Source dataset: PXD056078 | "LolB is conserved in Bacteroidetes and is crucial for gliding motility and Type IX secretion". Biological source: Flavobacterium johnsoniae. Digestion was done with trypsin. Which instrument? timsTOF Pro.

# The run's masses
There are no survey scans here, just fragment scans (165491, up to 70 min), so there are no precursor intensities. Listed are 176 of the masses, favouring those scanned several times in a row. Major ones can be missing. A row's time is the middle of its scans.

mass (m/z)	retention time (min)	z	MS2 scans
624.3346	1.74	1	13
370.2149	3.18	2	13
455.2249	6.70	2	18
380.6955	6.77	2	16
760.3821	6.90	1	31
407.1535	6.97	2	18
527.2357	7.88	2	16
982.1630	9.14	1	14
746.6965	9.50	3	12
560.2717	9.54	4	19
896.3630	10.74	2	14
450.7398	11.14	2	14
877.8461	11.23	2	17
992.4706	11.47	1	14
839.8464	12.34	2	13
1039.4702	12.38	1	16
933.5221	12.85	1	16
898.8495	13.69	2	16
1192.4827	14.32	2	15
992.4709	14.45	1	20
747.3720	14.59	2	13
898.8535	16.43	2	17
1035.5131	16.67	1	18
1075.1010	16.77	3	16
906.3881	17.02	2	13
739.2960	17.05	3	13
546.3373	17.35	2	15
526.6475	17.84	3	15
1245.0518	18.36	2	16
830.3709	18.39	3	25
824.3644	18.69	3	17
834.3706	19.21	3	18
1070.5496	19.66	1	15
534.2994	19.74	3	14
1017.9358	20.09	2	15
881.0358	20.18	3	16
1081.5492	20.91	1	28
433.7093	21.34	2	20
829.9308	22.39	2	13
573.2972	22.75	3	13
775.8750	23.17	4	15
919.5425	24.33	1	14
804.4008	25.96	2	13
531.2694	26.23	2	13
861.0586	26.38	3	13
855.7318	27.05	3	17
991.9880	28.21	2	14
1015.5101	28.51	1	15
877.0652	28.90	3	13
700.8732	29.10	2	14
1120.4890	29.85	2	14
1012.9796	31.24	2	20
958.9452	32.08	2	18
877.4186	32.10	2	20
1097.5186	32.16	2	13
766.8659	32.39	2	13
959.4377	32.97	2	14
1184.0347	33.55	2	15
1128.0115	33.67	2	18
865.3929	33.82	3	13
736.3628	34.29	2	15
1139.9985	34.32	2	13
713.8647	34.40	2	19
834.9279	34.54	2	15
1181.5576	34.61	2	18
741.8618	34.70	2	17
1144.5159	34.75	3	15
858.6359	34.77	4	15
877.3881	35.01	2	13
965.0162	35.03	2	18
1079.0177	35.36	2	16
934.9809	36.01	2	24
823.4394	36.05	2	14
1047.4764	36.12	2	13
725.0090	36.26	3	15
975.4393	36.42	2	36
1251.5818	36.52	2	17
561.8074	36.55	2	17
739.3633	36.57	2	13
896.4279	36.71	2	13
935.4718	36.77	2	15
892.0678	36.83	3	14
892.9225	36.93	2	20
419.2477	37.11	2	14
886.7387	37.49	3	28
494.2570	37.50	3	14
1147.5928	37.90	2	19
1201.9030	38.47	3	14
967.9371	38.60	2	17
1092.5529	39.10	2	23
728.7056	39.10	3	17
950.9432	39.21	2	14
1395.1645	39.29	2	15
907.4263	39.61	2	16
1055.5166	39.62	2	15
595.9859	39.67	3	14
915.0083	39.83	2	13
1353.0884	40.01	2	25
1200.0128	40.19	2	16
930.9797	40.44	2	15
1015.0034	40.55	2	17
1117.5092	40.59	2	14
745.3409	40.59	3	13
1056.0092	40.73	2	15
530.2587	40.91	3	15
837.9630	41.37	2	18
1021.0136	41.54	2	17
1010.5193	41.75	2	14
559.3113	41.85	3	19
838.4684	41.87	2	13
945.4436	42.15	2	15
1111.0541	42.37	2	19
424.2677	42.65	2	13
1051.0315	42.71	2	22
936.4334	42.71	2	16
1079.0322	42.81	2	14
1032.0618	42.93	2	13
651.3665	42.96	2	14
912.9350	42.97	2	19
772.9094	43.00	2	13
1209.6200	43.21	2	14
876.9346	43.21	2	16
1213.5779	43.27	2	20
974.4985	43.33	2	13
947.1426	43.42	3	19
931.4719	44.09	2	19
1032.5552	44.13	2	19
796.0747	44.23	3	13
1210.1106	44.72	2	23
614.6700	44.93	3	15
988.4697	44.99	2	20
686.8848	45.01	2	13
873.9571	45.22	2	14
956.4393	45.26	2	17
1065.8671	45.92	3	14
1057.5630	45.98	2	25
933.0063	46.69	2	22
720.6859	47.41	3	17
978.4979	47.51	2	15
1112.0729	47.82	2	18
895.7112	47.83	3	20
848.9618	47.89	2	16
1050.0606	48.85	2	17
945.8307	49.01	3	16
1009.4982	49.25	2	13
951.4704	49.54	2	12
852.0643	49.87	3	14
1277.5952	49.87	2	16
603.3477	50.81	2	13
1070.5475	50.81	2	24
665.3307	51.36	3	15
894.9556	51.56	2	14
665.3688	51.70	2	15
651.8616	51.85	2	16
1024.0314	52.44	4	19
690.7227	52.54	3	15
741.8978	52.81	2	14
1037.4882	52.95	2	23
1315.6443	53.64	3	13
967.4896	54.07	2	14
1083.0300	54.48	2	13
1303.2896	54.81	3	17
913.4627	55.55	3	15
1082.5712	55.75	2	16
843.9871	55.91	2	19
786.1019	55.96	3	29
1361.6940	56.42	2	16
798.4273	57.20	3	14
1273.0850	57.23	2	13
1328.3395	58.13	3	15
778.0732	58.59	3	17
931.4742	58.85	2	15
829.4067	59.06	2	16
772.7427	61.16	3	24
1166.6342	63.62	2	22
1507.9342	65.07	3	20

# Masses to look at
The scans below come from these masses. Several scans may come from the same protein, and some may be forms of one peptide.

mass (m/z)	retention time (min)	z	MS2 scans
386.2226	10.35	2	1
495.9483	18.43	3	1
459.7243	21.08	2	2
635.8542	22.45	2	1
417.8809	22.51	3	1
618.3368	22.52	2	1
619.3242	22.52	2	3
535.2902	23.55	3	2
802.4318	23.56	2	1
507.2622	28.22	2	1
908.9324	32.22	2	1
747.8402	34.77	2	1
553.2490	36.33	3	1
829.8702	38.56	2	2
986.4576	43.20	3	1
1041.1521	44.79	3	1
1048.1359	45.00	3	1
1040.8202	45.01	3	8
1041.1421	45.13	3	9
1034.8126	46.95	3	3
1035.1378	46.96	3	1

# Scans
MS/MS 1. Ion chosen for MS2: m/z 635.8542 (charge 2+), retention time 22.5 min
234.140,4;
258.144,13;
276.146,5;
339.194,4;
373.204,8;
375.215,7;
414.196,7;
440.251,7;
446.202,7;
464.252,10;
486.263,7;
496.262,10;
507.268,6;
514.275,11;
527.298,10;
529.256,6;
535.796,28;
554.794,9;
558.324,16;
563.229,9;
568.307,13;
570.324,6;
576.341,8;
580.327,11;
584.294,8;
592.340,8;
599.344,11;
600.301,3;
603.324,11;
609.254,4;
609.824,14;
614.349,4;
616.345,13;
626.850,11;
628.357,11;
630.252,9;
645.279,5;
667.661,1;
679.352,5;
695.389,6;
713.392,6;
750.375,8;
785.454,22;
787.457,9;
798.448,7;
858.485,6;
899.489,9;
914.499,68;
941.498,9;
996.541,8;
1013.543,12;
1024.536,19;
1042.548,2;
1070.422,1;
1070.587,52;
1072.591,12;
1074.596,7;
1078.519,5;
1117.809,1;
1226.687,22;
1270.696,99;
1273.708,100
Marked peaks:
- 1270.696: precursor
- 914.499: y_7
- 1070.587: y_9
- 535.796: y_9(2+)
- 785.454: y_6
- 558.324: y_4
- 258.144: b_3
- 626.850: precursor-H2O(2+)
- 996.541: y_8-NH3
- 592.340: y_10(2+)
- 373.204: y_3
- 486.263: b_5
- 713.392: b_7
- 600.301: b_6
Possible sequences:
* SIGVENLK[Carbamidomethyl]PEK, probability 75%
Source protein: TonB-dependent receptor, plug (Fjoh_1490, A5FJU2), if the peptide is right

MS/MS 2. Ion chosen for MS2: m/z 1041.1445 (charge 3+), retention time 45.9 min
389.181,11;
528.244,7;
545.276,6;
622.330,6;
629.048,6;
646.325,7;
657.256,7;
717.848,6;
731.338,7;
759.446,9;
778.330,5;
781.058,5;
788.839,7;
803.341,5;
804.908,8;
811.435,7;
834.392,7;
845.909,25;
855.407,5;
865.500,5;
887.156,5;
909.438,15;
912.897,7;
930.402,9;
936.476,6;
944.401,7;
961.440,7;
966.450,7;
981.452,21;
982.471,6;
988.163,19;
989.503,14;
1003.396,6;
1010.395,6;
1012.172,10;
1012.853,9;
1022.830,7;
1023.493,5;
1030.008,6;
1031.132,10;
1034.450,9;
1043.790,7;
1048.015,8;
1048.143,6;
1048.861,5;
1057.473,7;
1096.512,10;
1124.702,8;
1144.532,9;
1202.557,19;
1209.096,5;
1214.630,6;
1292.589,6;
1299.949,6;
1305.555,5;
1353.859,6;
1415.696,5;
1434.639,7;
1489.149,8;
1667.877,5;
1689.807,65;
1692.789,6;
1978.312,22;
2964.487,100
Marked peaks:
- 1689.807: y_15
- 1202.557: y_11
- 909.438: y_17(2+)
- 930.402: b_8
- 982.471: y_9
- 1692.789: b_15
Possible sequences:
* YFESSSTQFINGAPYQVGYFTN[Deamidated]DSQAAK, probability 20%
* YFESSSTQFINGAPYQVGYFTNDSQ[Deamidated]AAK, probability 10%
* YFESSSTQFINGAPYQ[Deamidated]VGYFTNDSQAAK, probability 5%
* YFESSSTQFIN[Deamidated]GAPYQVGYFTNDSQAAK, probability 5%
Source protein: TonB-dependent receptor, plug (Fjoh_1490, A5FJU2), if the peptide is right

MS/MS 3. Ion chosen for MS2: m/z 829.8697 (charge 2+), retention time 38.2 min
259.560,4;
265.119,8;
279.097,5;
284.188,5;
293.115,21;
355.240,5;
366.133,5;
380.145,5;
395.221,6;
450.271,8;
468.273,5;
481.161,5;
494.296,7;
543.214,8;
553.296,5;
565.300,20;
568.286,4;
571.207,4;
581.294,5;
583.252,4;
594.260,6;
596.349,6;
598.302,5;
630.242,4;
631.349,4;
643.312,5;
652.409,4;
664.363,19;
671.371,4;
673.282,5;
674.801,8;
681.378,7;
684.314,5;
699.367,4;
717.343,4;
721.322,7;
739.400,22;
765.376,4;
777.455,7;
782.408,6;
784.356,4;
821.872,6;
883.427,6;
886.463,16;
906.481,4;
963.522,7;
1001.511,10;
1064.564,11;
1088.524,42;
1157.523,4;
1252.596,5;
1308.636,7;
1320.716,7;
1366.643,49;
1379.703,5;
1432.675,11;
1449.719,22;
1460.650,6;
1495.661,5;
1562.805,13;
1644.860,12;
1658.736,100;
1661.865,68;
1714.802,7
Marked peaks:
- 1658.736: precursor
- 1366.643: y_12
- 1088.524: y_10
- 739.400: y_7
- 293.115: b_2
- 664.363: y_6-H2O
- 886.463: y_8
- 1001.511: y_9
- 265.119: a_2
- 674.801: y_12-H2O(2+)
- 494.296: y_4
- 395.221: y_3
- 481.161: internal-N[Deamidated]YSD
- 366.133: internal-N[Deamidated]YS
- 1495.661: y_13
- 380.145: a_3
- 571.207: b_4
Possible sequences:
* YEN[Deamidated]YSDFGSTVTFK, probability 90%
Source protein: TonB-dependent receptor, plug (Fjoh_1490, A5FJU2)

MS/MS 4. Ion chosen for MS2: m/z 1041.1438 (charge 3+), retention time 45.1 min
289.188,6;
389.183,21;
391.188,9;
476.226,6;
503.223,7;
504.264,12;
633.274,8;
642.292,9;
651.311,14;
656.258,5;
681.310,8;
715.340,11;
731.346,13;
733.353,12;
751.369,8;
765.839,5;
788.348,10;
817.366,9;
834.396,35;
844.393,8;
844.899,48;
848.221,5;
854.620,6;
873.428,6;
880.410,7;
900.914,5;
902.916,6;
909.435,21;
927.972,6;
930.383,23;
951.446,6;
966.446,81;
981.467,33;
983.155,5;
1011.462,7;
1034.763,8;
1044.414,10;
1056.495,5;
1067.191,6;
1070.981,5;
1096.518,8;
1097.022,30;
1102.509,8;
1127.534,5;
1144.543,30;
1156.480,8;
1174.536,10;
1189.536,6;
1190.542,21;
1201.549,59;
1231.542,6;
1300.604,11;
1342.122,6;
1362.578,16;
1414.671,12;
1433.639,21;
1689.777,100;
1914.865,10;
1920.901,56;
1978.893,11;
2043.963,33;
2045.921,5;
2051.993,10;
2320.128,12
Marked peaks:
- 966.446: y_18(2+)
- 1201.549: y_11
- 1920.901: b_17
- 844.899: y_15(2+)
- 834.396: y_8
- 981.467: y_9
- 1144.543: y_10
- 930.383: b_8
- 389.183: internal-PYQ
- 1433.639: b_13
- 1190.542: b_10
- 1362.578: b_12
- 2320.128: y_21
- 733.353: y_7
- 715.340: y_7-H2O
- 1300.604: y_12
- 1914.865: y_18-NH3
- 817.366: y_8-NH3
- 642.292: y_12-NH3(2+)
- 1096.518: y_20(2+)
- 880.410: y_16(2+)
- 289.188: y_3
Possible sequences:
* YFESSSTQFIN[Deamidated]GAPYQVGYFTNDSQAAK, probability 75%
Source protein: TonB-dependent receptor, plug (Fjoh_1490, A5FJU2), if the peptide is right

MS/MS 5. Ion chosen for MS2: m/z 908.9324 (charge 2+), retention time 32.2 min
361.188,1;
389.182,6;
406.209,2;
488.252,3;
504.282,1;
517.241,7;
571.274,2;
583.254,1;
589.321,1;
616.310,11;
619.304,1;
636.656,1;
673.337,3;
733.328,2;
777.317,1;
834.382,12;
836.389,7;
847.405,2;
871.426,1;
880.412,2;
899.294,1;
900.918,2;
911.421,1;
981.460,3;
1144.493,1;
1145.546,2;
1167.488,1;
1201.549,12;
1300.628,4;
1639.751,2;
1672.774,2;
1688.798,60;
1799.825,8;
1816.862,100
Marked peaks:
- 1816.862: precursor
- 1688.798: y_15
- 834.382: y_8
- 1201.549: y_11
- 616.310: b_6
- 517.241: b_5
- 836.389: b_8
- 389.182: b_4
- 1300.628: y_12
- 488.252: internal-PYQV
- 981.460: y_9
- 673.337: b_7
- 880.412: y_16(2+)
- 504.282: y_5
- 619.304: y_6
- 871.426: y_16-H2O(2+)
- 361.188: a_4
Possible sequences:
* GAPYQVGYFTNDSQAAK, probability 99%
Source protein: TonB-dependent receptor, plug (Fjoh_1490, A5FJU2)

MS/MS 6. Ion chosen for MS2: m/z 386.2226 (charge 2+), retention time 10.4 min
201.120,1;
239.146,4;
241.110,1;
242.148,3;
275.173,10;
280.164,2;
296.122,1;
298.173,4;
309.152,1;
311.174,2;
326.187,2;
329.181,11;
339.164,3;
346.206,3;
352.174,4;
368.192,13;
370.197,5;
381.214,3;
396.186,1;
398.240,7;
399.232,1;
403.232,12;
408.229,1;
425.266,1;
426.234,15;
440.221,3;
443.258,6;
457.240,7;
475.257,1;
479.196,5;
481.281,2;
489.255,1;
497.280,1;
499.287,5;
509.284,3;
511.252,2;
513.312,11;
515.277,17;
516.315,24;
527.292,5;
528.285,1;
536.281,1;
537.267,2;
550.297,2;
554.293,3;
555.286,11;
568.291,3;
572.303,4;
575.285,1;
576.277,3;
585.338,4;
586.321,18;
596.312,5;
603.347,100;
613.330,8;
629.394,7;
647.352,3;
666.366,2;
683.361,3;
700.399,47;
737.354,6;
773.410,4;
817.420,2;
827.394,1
Marked peaks:
- 603.347: y_5
- 700.399: y_6
- 516.315: y_4
- 586.321: y_5-NH3
- 426.234: internal-PSLQ
- 403.232: y_3
- 329.181: internal-SLQ
- 275.173: y_2
- 457.240: internal-SLQQ
- 499.287: y_4-NH3
- 585.338: y_5-H2O
- 554.293: internal-PSLQQ
- 311.174: internal-SLQ-H2O
- 497.280: b_5
Possible sequences:
* APSLQQK, probability 99%
Source protein: TonB-dependent receptor, plug (Fjoh_1490, A5FJU2)

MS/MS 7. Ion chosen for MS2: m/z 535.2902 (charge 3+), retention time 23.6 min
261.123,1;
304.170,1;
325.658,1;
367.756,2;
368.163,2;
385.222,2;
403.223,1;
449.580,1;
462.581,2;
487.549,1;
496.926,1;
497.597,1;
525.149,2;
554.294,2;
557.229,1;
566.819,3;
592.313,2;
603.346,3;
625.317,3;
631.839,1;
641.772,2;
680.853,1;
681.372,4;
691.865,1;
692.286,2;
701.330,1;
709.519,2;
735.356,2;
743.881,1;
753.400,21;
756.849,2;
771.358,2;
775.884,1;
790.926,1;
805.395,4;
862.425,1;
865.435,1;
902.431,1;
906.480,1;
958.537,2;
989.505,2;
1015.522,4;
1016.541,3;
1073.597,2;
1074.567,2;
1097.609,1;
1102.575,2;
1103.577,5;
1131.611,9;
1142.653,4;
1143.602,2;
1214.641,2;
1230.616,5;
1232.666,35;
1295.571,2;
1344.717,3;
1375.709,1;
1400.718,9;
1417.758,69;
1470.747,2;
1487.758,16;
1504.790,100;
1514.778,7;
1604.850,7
Marked peaks:
- 1504.790: y_14
- 1417.758: y_13
- 1232.666: y_11
- 1487.758: y_14-NH3
- 1131.611: y_10
- 1400.718: y_13-NH3
- 603.346: y_5
- 1214.641: y_11-H2O
- 554.294: internal-PSLQQ
- 592.313: b_12-H2O(2+)
- 403.223: y_3
- 743.881: y_14-H2O(2+)
Possible sequences:
* VSGQTGFRAPSLQQK, probability 90%
Source protein: TonB-dependent receptor, plug (Fjoh_1490, A5FJU2)

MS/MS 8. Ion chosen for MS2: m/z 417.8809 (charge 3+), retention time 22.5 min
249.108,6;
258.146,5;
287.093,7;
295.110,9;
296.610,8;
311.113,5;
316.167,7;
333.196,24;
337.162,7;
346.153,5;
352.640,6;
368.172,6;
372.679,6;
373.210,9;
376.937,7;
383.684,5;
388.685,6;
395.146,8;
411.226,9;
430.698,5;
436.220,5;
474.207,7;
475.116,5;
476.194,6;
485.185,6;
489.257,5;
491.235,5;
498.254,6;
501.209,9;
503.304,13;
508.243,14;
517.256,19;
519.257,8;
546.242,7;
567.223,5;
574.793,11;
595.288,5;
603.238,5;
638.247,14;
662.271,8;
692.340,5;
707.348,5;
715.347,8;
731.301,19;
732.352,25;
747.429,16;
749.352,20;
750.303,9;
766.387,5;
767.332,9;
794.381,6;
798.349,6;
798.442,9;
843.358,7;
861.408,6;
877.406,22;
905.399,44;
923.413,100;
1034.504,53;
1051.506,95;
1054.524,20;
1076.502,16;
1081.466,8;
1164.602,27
Marked peaks:
- 1051.506: y_9
- 1164.602: y_10
- 877.406: y_7-H2O
- 517.256: y_9-H2O(2+)
- 638.247: b_6
- 373.210: y_3
- 861.408: b_8-H2O
- 258.146: b_3
Possible sequences:
* SIGVENLKPEK with a calcium ion in place of two protons (+37.947 Da); the site is not settled, probability 90%
Source protein: TonB-dependent receptor, plug (Fjoh_1490, A5FJU2)

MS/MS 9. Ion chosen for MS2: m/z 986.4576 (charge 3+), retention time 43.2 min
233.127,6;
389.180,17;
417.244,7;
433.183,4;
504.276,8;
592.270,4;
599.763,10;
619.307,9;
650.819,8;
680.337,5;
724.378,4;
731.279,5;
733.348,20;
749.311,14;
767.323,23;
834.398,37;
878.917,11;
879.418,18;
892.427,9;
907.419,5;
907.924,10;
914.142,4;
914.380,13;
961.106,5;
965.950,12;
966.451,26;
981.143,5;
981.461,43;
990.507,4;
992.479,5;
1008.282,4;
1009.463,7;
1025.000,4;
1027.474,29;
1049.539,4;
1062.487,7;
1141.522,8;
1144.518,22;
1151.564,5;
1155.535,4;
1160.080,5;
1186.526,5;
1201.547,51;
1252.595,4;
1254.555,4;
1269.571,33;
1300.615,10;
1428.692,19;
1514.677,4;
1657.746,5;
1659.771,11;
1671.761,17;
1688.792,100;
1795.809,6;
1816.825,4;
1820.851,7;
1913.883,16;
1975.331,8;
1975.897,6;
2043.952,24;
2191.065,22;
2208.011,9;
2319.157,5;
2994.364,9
Against scan 5, the neutral mass is about 1140.50 Da heavier. The peaks in common include scan 5's y_5, y_6, y_8, y_9, y_11, y_12 and y_15. Shifted by that mass: scan 5's b_5 to 1657.746 (b_15 here).
Marked peaks:
- 1688.792: y_15
- 1201.547: y_11
- 981.461: y_9
- 834.398: y_8
- 1269.571: b_12
- 1027.474: b_9
- 966.451: y_18(2+)+i
- 2043.952: y_19
- 767.323: b_7
- 1144.518: y_10
- 2191.065: y_20
- 733.348: y_7
- 1428.692: y_13
- 389.180: internal-PYQ
- 1671.761: y_15-NH3
- 1913.883: y_18-NH3
- 749.311: b_7-H2O
- 914.380: b_8
- 965.950: y_18(2+)
- 1300.615: y_12
- 2208.011: b_20-NH3
- 619.307: y_6
- 1141.522: b_10
- 650.819: y_12(2+)
- 504.276: y_5
- 417.244: y_4
- 1009.463: b_9-H2O
- 1795.809: b_17-H2O
- 1657.746: b_15
- 1151.564: y_21-NH3(2+)
- 1816.825: y_17
- 592.270: y_11-H2O(2+)
Possible sequences:
* FESSSTQFINGAPYQVGYFTNDSQAAK, probability 99%
Source protein: TonB-dependent receptor, plug (Fjoh_1490, A5FJU2)

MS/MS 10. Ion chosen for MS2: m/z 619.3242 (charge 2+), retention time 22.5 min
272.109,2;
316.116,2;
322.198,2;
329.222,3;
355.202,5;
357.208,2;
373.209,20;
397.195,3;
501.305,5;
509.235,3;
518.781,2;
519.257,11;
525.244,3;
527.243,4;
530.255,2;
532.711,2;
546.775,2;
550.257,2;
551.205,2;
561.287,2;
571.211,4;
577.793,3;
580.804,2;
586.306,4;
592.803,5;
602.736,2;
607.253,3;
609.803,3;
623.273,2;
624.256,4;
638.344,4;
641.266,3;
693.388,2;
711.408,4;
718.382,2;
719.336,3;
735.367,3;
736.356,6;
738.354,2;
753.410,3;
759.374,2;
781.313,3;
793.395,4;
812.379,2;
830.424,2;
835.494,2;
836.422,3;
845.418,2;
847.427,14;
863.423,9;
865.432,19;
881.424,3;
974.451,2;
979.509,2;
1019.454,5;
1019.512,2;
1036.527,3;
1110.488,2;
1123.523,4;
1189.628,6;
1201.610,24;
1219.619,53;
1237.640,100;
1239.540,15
Marked peaks:
- 373.209: y_3
- 865.432: b_8
- 847.427: b_8-H2O
- 519.257: y_9(2+)
- 863.423: y_7-H2O
- 501.305: y_4
- 355.202: y_3-H2O
- 624.256: b_6
- 711.408: y_6-NH3
- 719.336: b_7-H2O
- 881.424: y_7
- 1019.512: y_9-H2O
- 357.208: b_4
Possible sequences:
* SIGVENLKPEK + an aluminium ion in place of three protons (+23.958 Da) (site open), probability 90%
Source protein: TonB-dependent receptor, plug (Fjoh_1490, A5FJU2)

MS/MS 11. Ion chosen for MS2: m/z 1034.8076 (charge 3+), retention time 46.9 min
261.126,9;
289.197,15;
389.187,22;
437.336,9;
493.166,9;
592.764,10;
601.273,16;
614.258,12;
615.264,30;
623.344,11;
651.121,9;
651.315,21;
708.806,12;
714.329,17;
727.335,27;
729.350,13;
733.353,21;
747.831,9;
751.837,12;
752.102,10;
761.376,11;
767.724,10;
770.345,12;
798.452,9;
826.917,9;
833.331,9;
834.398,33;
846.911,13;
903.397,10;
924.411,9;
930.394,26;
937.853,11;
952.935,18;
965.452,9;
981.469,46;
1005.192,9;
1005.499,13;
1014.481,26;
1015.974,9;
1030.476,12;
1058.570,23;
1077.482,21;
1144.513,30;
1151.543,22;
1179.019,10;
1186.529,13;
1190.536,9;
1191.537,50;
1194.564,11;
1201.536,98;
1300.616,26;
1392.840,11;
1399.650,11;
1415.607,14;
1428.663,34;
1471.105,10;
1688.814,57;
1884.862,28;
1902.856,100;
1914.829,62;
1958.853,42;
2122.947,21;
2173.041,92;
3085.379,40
Marked peaks: -
Possible sequences: no confident match

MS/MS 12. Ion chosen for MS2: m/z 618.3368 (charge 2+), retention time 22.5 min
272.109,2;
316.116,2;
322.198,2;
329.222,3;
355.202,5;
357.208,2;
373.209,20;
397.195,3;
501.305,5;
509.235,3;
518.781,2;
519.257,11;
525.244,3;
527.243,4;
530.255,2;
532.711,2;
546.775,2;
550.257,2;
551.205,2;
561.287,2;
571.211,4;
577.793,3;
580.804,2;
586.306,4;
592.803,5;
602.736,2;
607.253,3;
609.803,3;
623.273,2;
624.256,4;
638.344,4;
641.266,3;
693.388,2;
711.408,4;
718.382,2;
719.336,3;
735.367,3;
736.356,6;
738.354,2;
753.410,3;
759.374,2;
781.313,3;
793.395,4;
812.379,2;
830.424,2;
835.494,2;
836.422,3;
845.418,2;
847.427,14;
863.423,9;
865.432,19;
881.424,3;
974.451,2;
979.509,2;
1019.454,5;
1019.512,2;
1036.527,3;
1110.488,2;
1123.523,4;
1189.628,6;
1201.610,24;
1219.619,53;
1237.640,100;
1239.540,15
Marked peaks:
- 373.209: y_3
- 501.305: y_4
- 355.202: y_3-H2O
- 711.408: y_6-NH3
- 735.367: b_7
- 357.208: b_4
Possible sequences:
* SIGVENLKPEK plus a sodium ion in place of a proton (+21.982 Da), site not determined, probability 25%
Source protein: TonB-dependent receptor, plug (Fjoh_1490, A5FJU2), if the peptide is right

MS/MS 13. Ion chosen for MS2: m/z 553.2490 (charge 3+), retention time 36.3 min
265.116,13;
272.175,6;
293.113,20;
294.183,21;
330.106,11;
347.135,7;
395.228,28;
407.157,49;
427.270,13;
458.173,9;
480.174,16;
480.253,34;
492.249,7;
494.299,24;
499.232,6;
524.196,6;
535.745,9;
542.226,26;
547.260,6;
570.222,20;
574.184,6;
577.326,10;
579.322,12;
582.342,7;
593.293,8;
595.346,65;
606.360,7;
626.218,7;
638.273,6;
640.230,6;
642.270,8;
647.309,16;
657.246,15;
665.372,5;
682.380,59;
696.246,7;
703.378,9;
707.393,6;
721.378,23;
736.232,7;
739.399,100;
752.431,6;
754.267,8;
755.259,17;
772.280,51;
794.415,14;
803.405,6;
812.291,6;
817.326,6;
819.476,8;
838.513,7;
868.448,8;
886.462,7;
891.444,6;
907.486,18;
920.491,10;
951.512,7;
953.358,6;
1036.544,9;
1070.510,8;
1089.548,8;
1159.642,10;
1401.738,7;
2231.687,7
Relative to scan 3, the neutral mass is about 1.00 Da lighter. The peaks in common include scan 3's b_2, y_3, y_4, y_7 and y_8.
Marked peaks:
- 739.399: y_7
- 595.346: y_5
- 682.380: y_6
- 772.280: b_6
- 407.157: b_3
- 395.228: y_3
- 542.226: a_4
- 494.299: y_4
- 721.378: y_7-H2O
- 294.183: y_2
- 570.222: b_4
- 293.113: b_2
- 755.259: b_6-NH3
- 480.174: internal-NYSD
- 657.246: b_5
- 265.116: a_2
- 577.326: y_5-H2O
- 754.267: b_6-H2O
- 1070.510: y_10-H2O
- 868.448: y_8-H2O
- 886.462: y_8
- 492.249: y_9-H2O(2+)
- 640.230: b_5-NH3
Possible sequences:
* YENYSDFGSTVTFK, probability 99%
Source protein: TonB-dependent receptor, plug (Fjoh_1490, A5FJU2)
Likely also present: LGKQPVELSQVFSAR (3+), giving b_4 427.270, y_5 579.322, b_7 752.431, y_7 794.415, y_9 1036.544

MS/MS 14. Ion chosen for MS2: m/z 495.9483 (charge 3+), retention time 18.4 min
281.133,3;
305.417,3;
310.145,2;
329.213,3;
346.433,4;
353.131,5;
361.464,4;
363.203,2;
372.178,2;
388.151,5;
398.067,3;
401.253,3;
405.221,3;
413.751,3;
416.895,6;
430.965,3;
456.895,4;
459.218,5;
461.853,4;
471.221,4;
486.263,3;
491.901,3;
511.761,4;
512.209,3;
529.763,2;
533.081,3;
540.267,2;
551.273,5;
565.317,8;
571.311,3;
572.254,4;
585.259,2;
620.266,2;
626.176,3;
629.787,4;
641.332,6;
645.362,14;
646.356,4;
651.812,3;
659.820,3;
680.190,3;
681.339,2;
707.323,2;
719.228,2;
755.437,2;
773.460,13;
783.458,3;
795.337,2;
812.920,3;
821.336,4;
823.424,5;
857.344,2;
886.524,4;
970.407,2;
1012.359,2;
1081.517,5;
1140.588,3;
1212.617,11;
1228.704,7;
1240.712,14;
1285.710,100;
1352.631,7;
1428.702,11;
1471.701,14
Marked peaks:
- 1285.710: y_11
- 645.362: y_5
- 773.460: y_6
- 565.317: y_9(2+)
- 1228.704: y_10
- 886.524: y_7
- 401.253: y_3-H2O
- 486.263: b_5
- 755.437: y_6-H2O
Possible sequences:
* SIGVENLKPEK[Carbamidomethyl]SK, probability 65%
* SIGVENLKPEKSK[Carbamidomethyl], probability 5%
Source protein: TonB-dependent receptor, plug (Fjoh_1490, A5FJU2), if the peptide is right

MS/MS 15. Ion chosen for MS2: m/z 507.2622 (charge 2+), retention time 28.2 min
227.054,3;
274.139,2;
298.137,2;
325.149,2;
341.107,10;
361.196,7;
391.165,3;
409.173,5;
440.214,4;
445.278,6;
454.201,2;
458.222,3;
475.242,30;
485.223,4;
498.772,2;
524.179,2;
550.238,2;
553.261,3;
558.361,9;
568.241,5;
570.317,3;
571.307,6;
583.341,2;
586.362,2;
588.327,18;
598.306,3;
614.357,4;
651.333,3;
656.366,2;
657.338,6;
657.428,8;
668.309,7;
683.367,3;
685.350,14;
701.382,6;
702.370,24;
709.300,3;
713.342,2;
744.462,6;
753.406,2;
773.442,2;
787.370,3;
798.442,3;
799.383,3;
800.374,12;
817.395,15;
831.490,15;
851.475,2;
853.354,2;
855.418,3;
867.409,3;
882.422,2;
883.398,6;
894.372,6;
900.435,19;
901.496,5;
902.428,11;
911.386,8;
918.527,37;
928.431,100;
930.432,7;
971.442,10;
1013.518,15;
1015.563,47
Marked peaks:
- 475.242: y_3
- 702.370: y_5
- 900.435: y_7
- 588.327: y_4
- 817.395: y_6
- 1013.518: precursor
- 685.350: y_5-NH3
- 800.374: y_6-NH3
- 361.196: y_2
- 409.173: b_4-NH3
- 799.383: y_6-H2O
- 570.317: y_4-H2O
- 882.422: y_7-H2O
Possible sequences:
* LT[Dehydrated]DNINWR, probability 90%
Source protein: TonB-dependent receptor, plug (Fjoh_1490, A5FJU2)

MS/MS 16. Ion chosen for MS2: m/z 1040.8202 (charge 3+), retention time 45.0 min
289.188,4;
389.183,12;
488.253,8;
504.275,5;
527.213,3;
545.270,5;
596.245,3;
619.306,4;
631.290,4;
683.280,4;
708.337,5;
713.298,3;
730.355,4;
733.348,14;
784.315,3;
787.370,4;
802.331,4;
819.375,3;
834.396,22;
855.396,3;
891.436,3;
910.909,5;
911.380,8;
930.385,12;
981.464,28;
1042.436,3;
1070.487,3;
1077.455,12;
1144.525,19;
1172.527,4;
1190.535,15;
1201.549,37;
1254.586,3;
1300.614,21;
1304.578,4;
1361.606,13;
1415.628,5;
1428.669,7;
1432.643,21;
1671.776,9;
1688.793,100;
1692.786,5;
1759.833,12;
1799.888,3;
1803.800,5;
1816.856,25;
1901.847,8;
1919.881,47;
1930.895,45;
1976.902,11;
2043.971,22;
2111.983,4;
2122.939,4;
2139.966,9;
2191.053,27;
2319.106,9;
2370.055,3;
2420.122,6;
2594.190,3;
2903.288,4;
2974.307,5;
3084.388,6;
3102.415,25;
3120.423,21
Relative to scan 9, this peptide measures about 163.09 Da heavier. Shared peaks include scan 9's y_10, y_11, y_12, y_13, y_15, y_17, y_19 and y_20. Moved by the same mass: scan 9's b_8 to 1077.455 (b_9 here), b_9 to 1190.535 (b_10 here), b_12 to 1432.643 (b_13 here).
Marked peaks:
- 1688.793: y_15
- 1919.881: b_17
- 1930.895: y_18
- 1201.549: y_11
- 981.464: y_9
- 2191.053: y_20
- 1816.856: y_17
- 834.396: y_8
- 2043.971: y_19
- 3120.423: precursor
- 1300.614: y_12
- 1432.643: b_13
- 1144.525: y_10
- 1190.535: b_10
- 733.348: y_7
- 1361.606: b_12
- 389.183: internal-PYQ
- 1077.455: b_9
- 1759.833: y_16
- 930.385: b_8
- 1976.902: b_18
- 1671.776: y_15-NH3
- 2139.966: b_19
- 2319.106: y_21
- 488.253: internal-PYQV
- 1428.669: y_13
- 1415.628: b_13-NH3
- 1803.800: b_16-NH3
- 504.275: y_5
- 545.270: internal-PYQVG
- 708.337: internal-PYQVGY
- 2974.307: b_27
- 1304.578: b_11
- 289.188: y_3
- 2111.983: a_19
- 802.331: b_7
- 619.306: y_6
- 787.370: y_14-H2O(2+)
- 1172.527: b_10-H2O
- 2122.939: b_19-NH3
- 2903.288: b_26
- 527.213: b_4
- 784.315: b_7-H2O
- 2594.190: y_24
- 2370.055: b_21-H2O
Possible sequences:
* YFESSSTQFINGAPYQVGYFTNDSQAAK, probability 99%
Source protein: TonB-dependent receptor, plug (Fjoh_1490, A5FJU2)

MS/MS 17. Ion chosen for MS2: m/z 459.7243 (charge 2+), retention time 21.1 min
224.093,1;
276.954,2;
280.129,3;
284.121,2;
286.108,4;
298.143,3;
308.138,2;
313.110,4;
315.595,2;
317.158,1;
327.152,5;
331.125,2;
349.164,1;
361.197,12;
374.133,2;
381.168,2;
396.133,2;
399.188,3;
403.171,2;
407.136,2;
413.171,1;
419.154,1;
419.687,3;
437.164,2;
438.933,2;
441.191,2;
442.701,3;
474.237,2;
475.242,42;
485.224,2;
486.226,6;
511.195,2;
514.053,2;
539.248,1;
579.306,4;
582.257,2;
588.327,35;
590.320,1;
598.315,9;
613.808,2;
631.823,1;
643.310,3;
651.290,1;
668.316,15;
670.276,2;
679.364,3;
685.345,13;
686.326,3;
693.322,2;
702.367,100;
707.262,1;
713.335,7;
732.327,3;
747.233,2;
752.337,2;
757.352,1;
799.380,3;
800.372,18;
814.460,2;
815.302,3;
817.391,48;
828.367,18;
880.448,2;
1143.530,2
Relative to scan 15, this peptide measures about 95.08 Da lighter. Recurring here: that scan's y_2, y_3, y_4, y_5 and y_6.
Marked peaks:
- 702.367: y_5
- 817.391: y_6
- 475.242: y_3
- 588.327: y_4
- 800.372: y_6-NH3
- 685.345: y_5-NH3
- 361.197: y_2
- 313.110: b_3-H2O
- 799.380: y_6-H2O
- 331.125: b_3
Possible sequences:
* TDNINWR, probability 99%
Source protein: TonB-dependent receptor, plug (Fjoh_1490, A5FJU2)

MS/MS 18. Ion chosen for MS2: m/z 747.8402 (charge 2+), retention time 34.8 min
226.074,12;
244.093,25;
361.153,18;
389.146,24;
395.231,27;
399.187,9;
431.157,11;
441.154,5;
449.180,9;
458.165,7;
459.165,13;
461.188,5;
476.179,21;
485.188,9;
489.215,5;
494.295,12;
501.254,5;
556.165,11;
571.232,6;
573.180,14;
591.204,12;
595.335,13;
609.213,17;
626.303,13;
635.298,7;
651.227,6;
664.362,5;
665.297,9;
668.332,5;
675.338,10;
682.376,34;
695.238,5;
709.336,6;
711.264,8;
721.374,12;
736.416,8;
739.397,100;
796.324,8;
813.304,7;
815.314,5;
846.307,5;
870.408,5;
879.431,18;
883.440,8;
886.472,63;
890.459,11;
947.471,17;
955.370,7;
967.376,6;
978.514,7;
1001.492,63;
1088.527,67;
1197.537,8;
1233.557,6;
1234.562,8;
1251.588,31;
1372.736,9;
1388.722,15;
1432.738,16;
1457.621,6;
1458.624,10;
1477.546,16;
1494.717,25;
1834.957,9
Compared with scan 13, the neutral mass is about 163.06 Da lighter. Recurring here: scan 13's y_3, y_4, y_5, y_6, y_7 and y_8. Shifted by that mass: scan 13's b_3 to 244.093 (b_2 here), b_6 to 609.213 (b_5 here).
Marked peaks:
- 739.397: y_7
- 1088.527: y_10
- 1001.492: y_9
- 886.472: y_8
- 682.376: y_6
- 1251.588: y_11
- 395.231: y_3
- 244.093: b_2
- 389.146: b_3-H2O
- 476.179: b_4-H2O
- 609.213: b_5
- 626.303: y_11(2+)
- 595.335: y_5
- 494.295: y_4
- 591.204: b_5-H2O
- 1234.562: y_11-NH3
- 813.304: b_7
- 664.362: y_6-H2O
- 501.254: y_9(2+)
Possible sequences:
* ENYSDFGSTVTFK, probability 99%
Source protein: TonB-dependent receptor, plug (Fjoh_1490, A5FJU2)

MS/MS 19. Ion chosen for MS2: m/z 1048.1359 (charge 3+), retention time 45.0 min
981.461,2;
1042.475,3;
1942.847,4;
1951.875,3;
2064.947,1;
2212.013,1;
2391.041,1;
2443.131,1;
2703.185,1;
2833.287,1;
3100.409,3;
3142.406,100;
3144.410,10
Marked peaks:
- 3142.406: precursor
- 1042.475: precursor-NH3(3+)
- 981.461: y_9
Possible sequences:
* YFESSSTQFINGAPYQVGYFTNDSQAAK, carrying a sodium ion in place of a proton (+21.982 Da) at an undetermined site, probability 40%
Source protein: TonB-dependent receptor, plug (Fjoh_1490, A5FJU2), if the peptide is right

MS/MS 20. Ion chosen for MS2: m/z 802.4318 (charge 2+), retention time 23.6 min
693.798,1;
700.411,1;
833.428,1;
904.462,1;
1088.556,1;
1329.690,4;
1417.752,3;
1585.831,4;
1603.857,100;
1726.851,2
Marked peaks:
- 1603.857: precursor
- 1329.690: b_13
- 1417.752: y_13
- 904.462: b_9
- 1088.556: b_11
- 833.428: b_8
Possible sequences:
* VSGQTGFRAPSLQQK, probability 90%
Source protein: TonB-dependent receptor, plug (Fjoh_1490, A5FJU2)

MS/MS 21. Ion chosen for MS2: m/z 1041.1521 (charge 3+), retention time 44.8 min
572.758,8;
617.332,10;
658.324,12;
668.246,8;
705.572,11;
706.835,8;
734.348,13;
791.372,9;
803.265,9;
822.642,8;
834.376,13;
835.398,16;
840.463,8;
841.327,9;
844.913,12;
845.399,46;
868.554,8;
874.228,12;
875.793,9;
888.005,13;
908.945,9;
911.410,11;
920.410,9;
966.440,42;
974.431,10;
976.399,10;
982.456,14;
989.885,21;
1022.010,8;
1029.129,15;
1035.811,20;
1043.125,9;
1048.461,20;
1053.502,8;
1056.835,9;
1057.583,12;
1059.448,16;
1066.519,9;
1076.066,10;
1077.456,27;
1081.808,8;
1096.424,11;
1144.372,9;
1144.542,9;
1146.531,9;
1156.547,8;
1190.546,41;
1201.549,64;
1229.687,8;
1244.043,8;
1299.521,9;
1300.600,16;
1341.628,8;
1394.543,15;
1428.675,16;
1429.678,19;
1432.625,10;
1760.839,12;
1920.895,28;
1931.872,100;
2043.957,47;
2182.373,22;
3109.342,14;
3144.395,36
Marked peaks:
- 1931.872: y_18
- 845.399: y_15(2+)
- 966.440: y_18(2+)
- 1190.546: b_10
- 1077.456: b_9
- 1429.678: y_13
- 835.398: y_8
- 1059.448: b_9-H2O
- 982.456: y_9
- 734.348: y_7
- 1760.839: y_16
- 1432.625: b_13
- 706.835: y_13-NH3(2+)
- 1341.628: y_25(2+)
Possible sequences:
* YFESSSTQFINGAPYQVGYFTN[Deamidated]DSQAAK, probability 50%
* YFESSSTQFINGAPYQVGYFTNDSQ[Deamidated]AAK, probability 20%
* YFESSSTQFINGAPYQ[Deamidated]VGYFTNDSQAAK, probability 10%
Source protein: TonB-dependent receptor, plug (Fjoh_1490, A5FJU2), if the peptide is right

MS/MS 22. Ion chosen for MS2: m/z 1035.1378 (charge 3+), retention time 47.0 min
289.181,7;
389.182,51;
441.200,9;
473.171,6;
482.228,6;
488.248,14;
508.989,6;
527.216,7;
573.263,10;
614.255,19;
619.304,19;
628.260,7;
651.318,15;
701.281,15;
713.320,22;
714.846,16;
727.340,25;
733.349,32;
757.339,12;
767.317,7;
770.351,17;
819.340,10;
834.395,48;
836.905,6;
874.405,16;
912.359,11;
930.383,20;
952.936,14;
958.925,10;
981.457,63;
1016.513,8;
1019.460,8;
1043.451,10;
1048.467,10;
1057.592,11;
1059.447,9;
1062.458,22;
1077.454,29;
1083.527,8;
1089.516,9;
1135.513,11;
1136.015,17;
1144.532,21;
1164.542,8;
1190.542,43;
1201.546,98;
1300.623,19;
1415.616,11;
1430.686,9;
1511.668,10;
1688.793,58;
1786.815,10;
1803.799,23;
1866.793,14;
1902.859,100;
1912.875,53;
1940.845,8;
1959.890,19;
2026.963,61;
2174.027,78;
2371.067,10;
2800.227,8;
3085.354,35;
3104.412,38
Against scan 16, this peptide measures about 17.05 Da lighter. The peaks in common include scan 16's y_6, y_7, y_8, y_9, y_10, y_11, y_12 and y_15. Shifted by that mass: that scan's b_13 to 1415.616, b_17 to 1902.859, b_18 to 1959.890, y_19 to 2026.963, y_20 to 2174.027.
Marked peaks:
- 1902.859: b_17
- 1201.546: y_11
- 2174.027: y_20
- 981.457: y_9
- 2026.963: y_19
- 1688.793: y_15
- 389.182: internal-PYQ
- 834.395: y_8
- 1190.542: b_10
- 733.349: y_7
- 1077.454: b_9
- 1803.799: b_16
- 1144.532: y_10
- 930.383: b_8
- 614.255: b_5
- 1959.890: b_18
- 1300.623: y_12
- 619.304: y_6
- 714.846: y_13(2+)
- 701.281: b_6
- 1415.616: b_13
- 2371.067: b_21
- 1059.447: b_9-H2O
- 527.216: b_4
- 482.228: y_9-H2O(2+)
Possible sequences:
* YFESSSTQFIN[Ammonia-loss]GAPYQVGYFTNDSQAAK, probability 70%
Source protein: TonB-dependent receptor, plug (Fjoh_1490, A5FJU2), if the peptide is right

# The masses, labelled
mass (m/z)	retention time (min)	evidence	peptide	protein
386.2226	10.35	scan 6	APSLQQK	TonB-dependent receptor, plug (A5FJU2)
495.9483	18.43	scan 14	SIGVENLKPEK[Carbamidomethyl]SK (uncertain)	TonB-dependent receptor, plug (A5FJU2), if the peptide is right
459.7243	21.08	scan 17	TDNINWR	TonB-dependent receptor, plug (A5FJU2)
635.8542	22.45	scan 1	SIGVENLK[Carbamidomethyl]PEK (uncertain)	TonB-dependent receptor, plug (A5FJU2), if the peptide is right
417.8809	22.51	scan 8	SIGVENLKPEK and a calcium ion in place of two protons (+37.947 Da), position not fixed by the fragments	TonB-dependent receptor, plug (A5FJU2)
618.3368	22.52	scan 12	SIGVENLKPEK and a sodium ion in place of a proton (+21.982 Da), position not fixed by the fragments (only a guess)	TonB-dependent receptor, plug (A5FJU2), if the peptide is right
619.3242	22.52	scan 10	SIGVENLKPEK, carrying an aluminium ion in place of three protons (+23.958 Da) at an undetermined site	TonB-dependent receptor, plug (A5FJU2)
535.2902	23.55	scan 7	VSGQTGFRAPSLQQK	TonB-dependent receptor, plug (A5FJU2)
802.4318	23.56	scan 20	VSGQTGFRAPSLQQK	TonB-dependent receptor, plug (A5FJU2)
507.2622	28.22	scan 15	LT[Dehydrated]DNINWR	TonB-dependent receptor, plug (A5FJU2)
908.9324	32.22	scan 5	GAPYQVGYFTNDSQAAK	TonB-dependent receptor, plug (A5FJU2)
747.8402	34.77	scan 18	ENYSDFGSTVTFK	TonB-dependent receptor, plug (A5FJU2)
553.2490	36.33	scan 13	YENYSDFGSTVTFK	TonB-dependent receptor, plug (A5FJU2)
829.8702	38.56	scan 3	YEN[Deamidated]YSDFGSTVTFK	TonB-dependent receptor, plug (A5FJU2)
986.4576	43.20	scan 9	FESSSTQFINGAPYQVGYFTNDSQAAK	TonB-dependent receptor, plug (A5FJU2)
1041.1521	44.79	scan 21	YFESSSTQFINGAPYQVGYFTN[Deamidated]DSQAAK (only a guess)	TonB-dependent receptor, plug (A5FJU2), if the peptide is right
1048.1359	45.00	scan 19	YFESSSTQFINGAPYQVGYFTNDSQAAK plus a sodium ion in place of a proton (+21.982 Da), site not determined (only a guess)	TonB-dependent receptor, plug (A5FJU2), if the peptide is right
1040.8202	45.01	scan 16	YFESSSTQFINGAPYQVGYFTNDSQAAK	TonB-dependent receptor, plug (A5FJU2)
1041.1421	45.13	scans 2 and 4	YFESSSTQFIN[Deamidated]GAPYQVGYFTNDSQAAK (uncertain)	TonB-dependent receptor, plug (A5FJU2), if the peptide is right
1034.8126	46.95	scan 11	unknown	-
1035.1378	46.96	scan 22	YFESSSTQFIN[Ammonia-loss]GAPYQVGYFTNDSQAAK (uncertain)	TonB-dependent receptor, plug (A5FJU2), if the peptide is right

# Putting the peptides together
- Scans 3, 5, 6, 7, 8, 9, 10, 13, 15, 16, 17, 18 and 20: 10 peptides of TonB-dependent receptor, plug (Fjoh_1490, A5FJU2). These scans cover residues 579-592 and 599-660 of its 948 residues. Scans 1, 2, 4, 12, 14, 19, 21 and 22 may belong here too.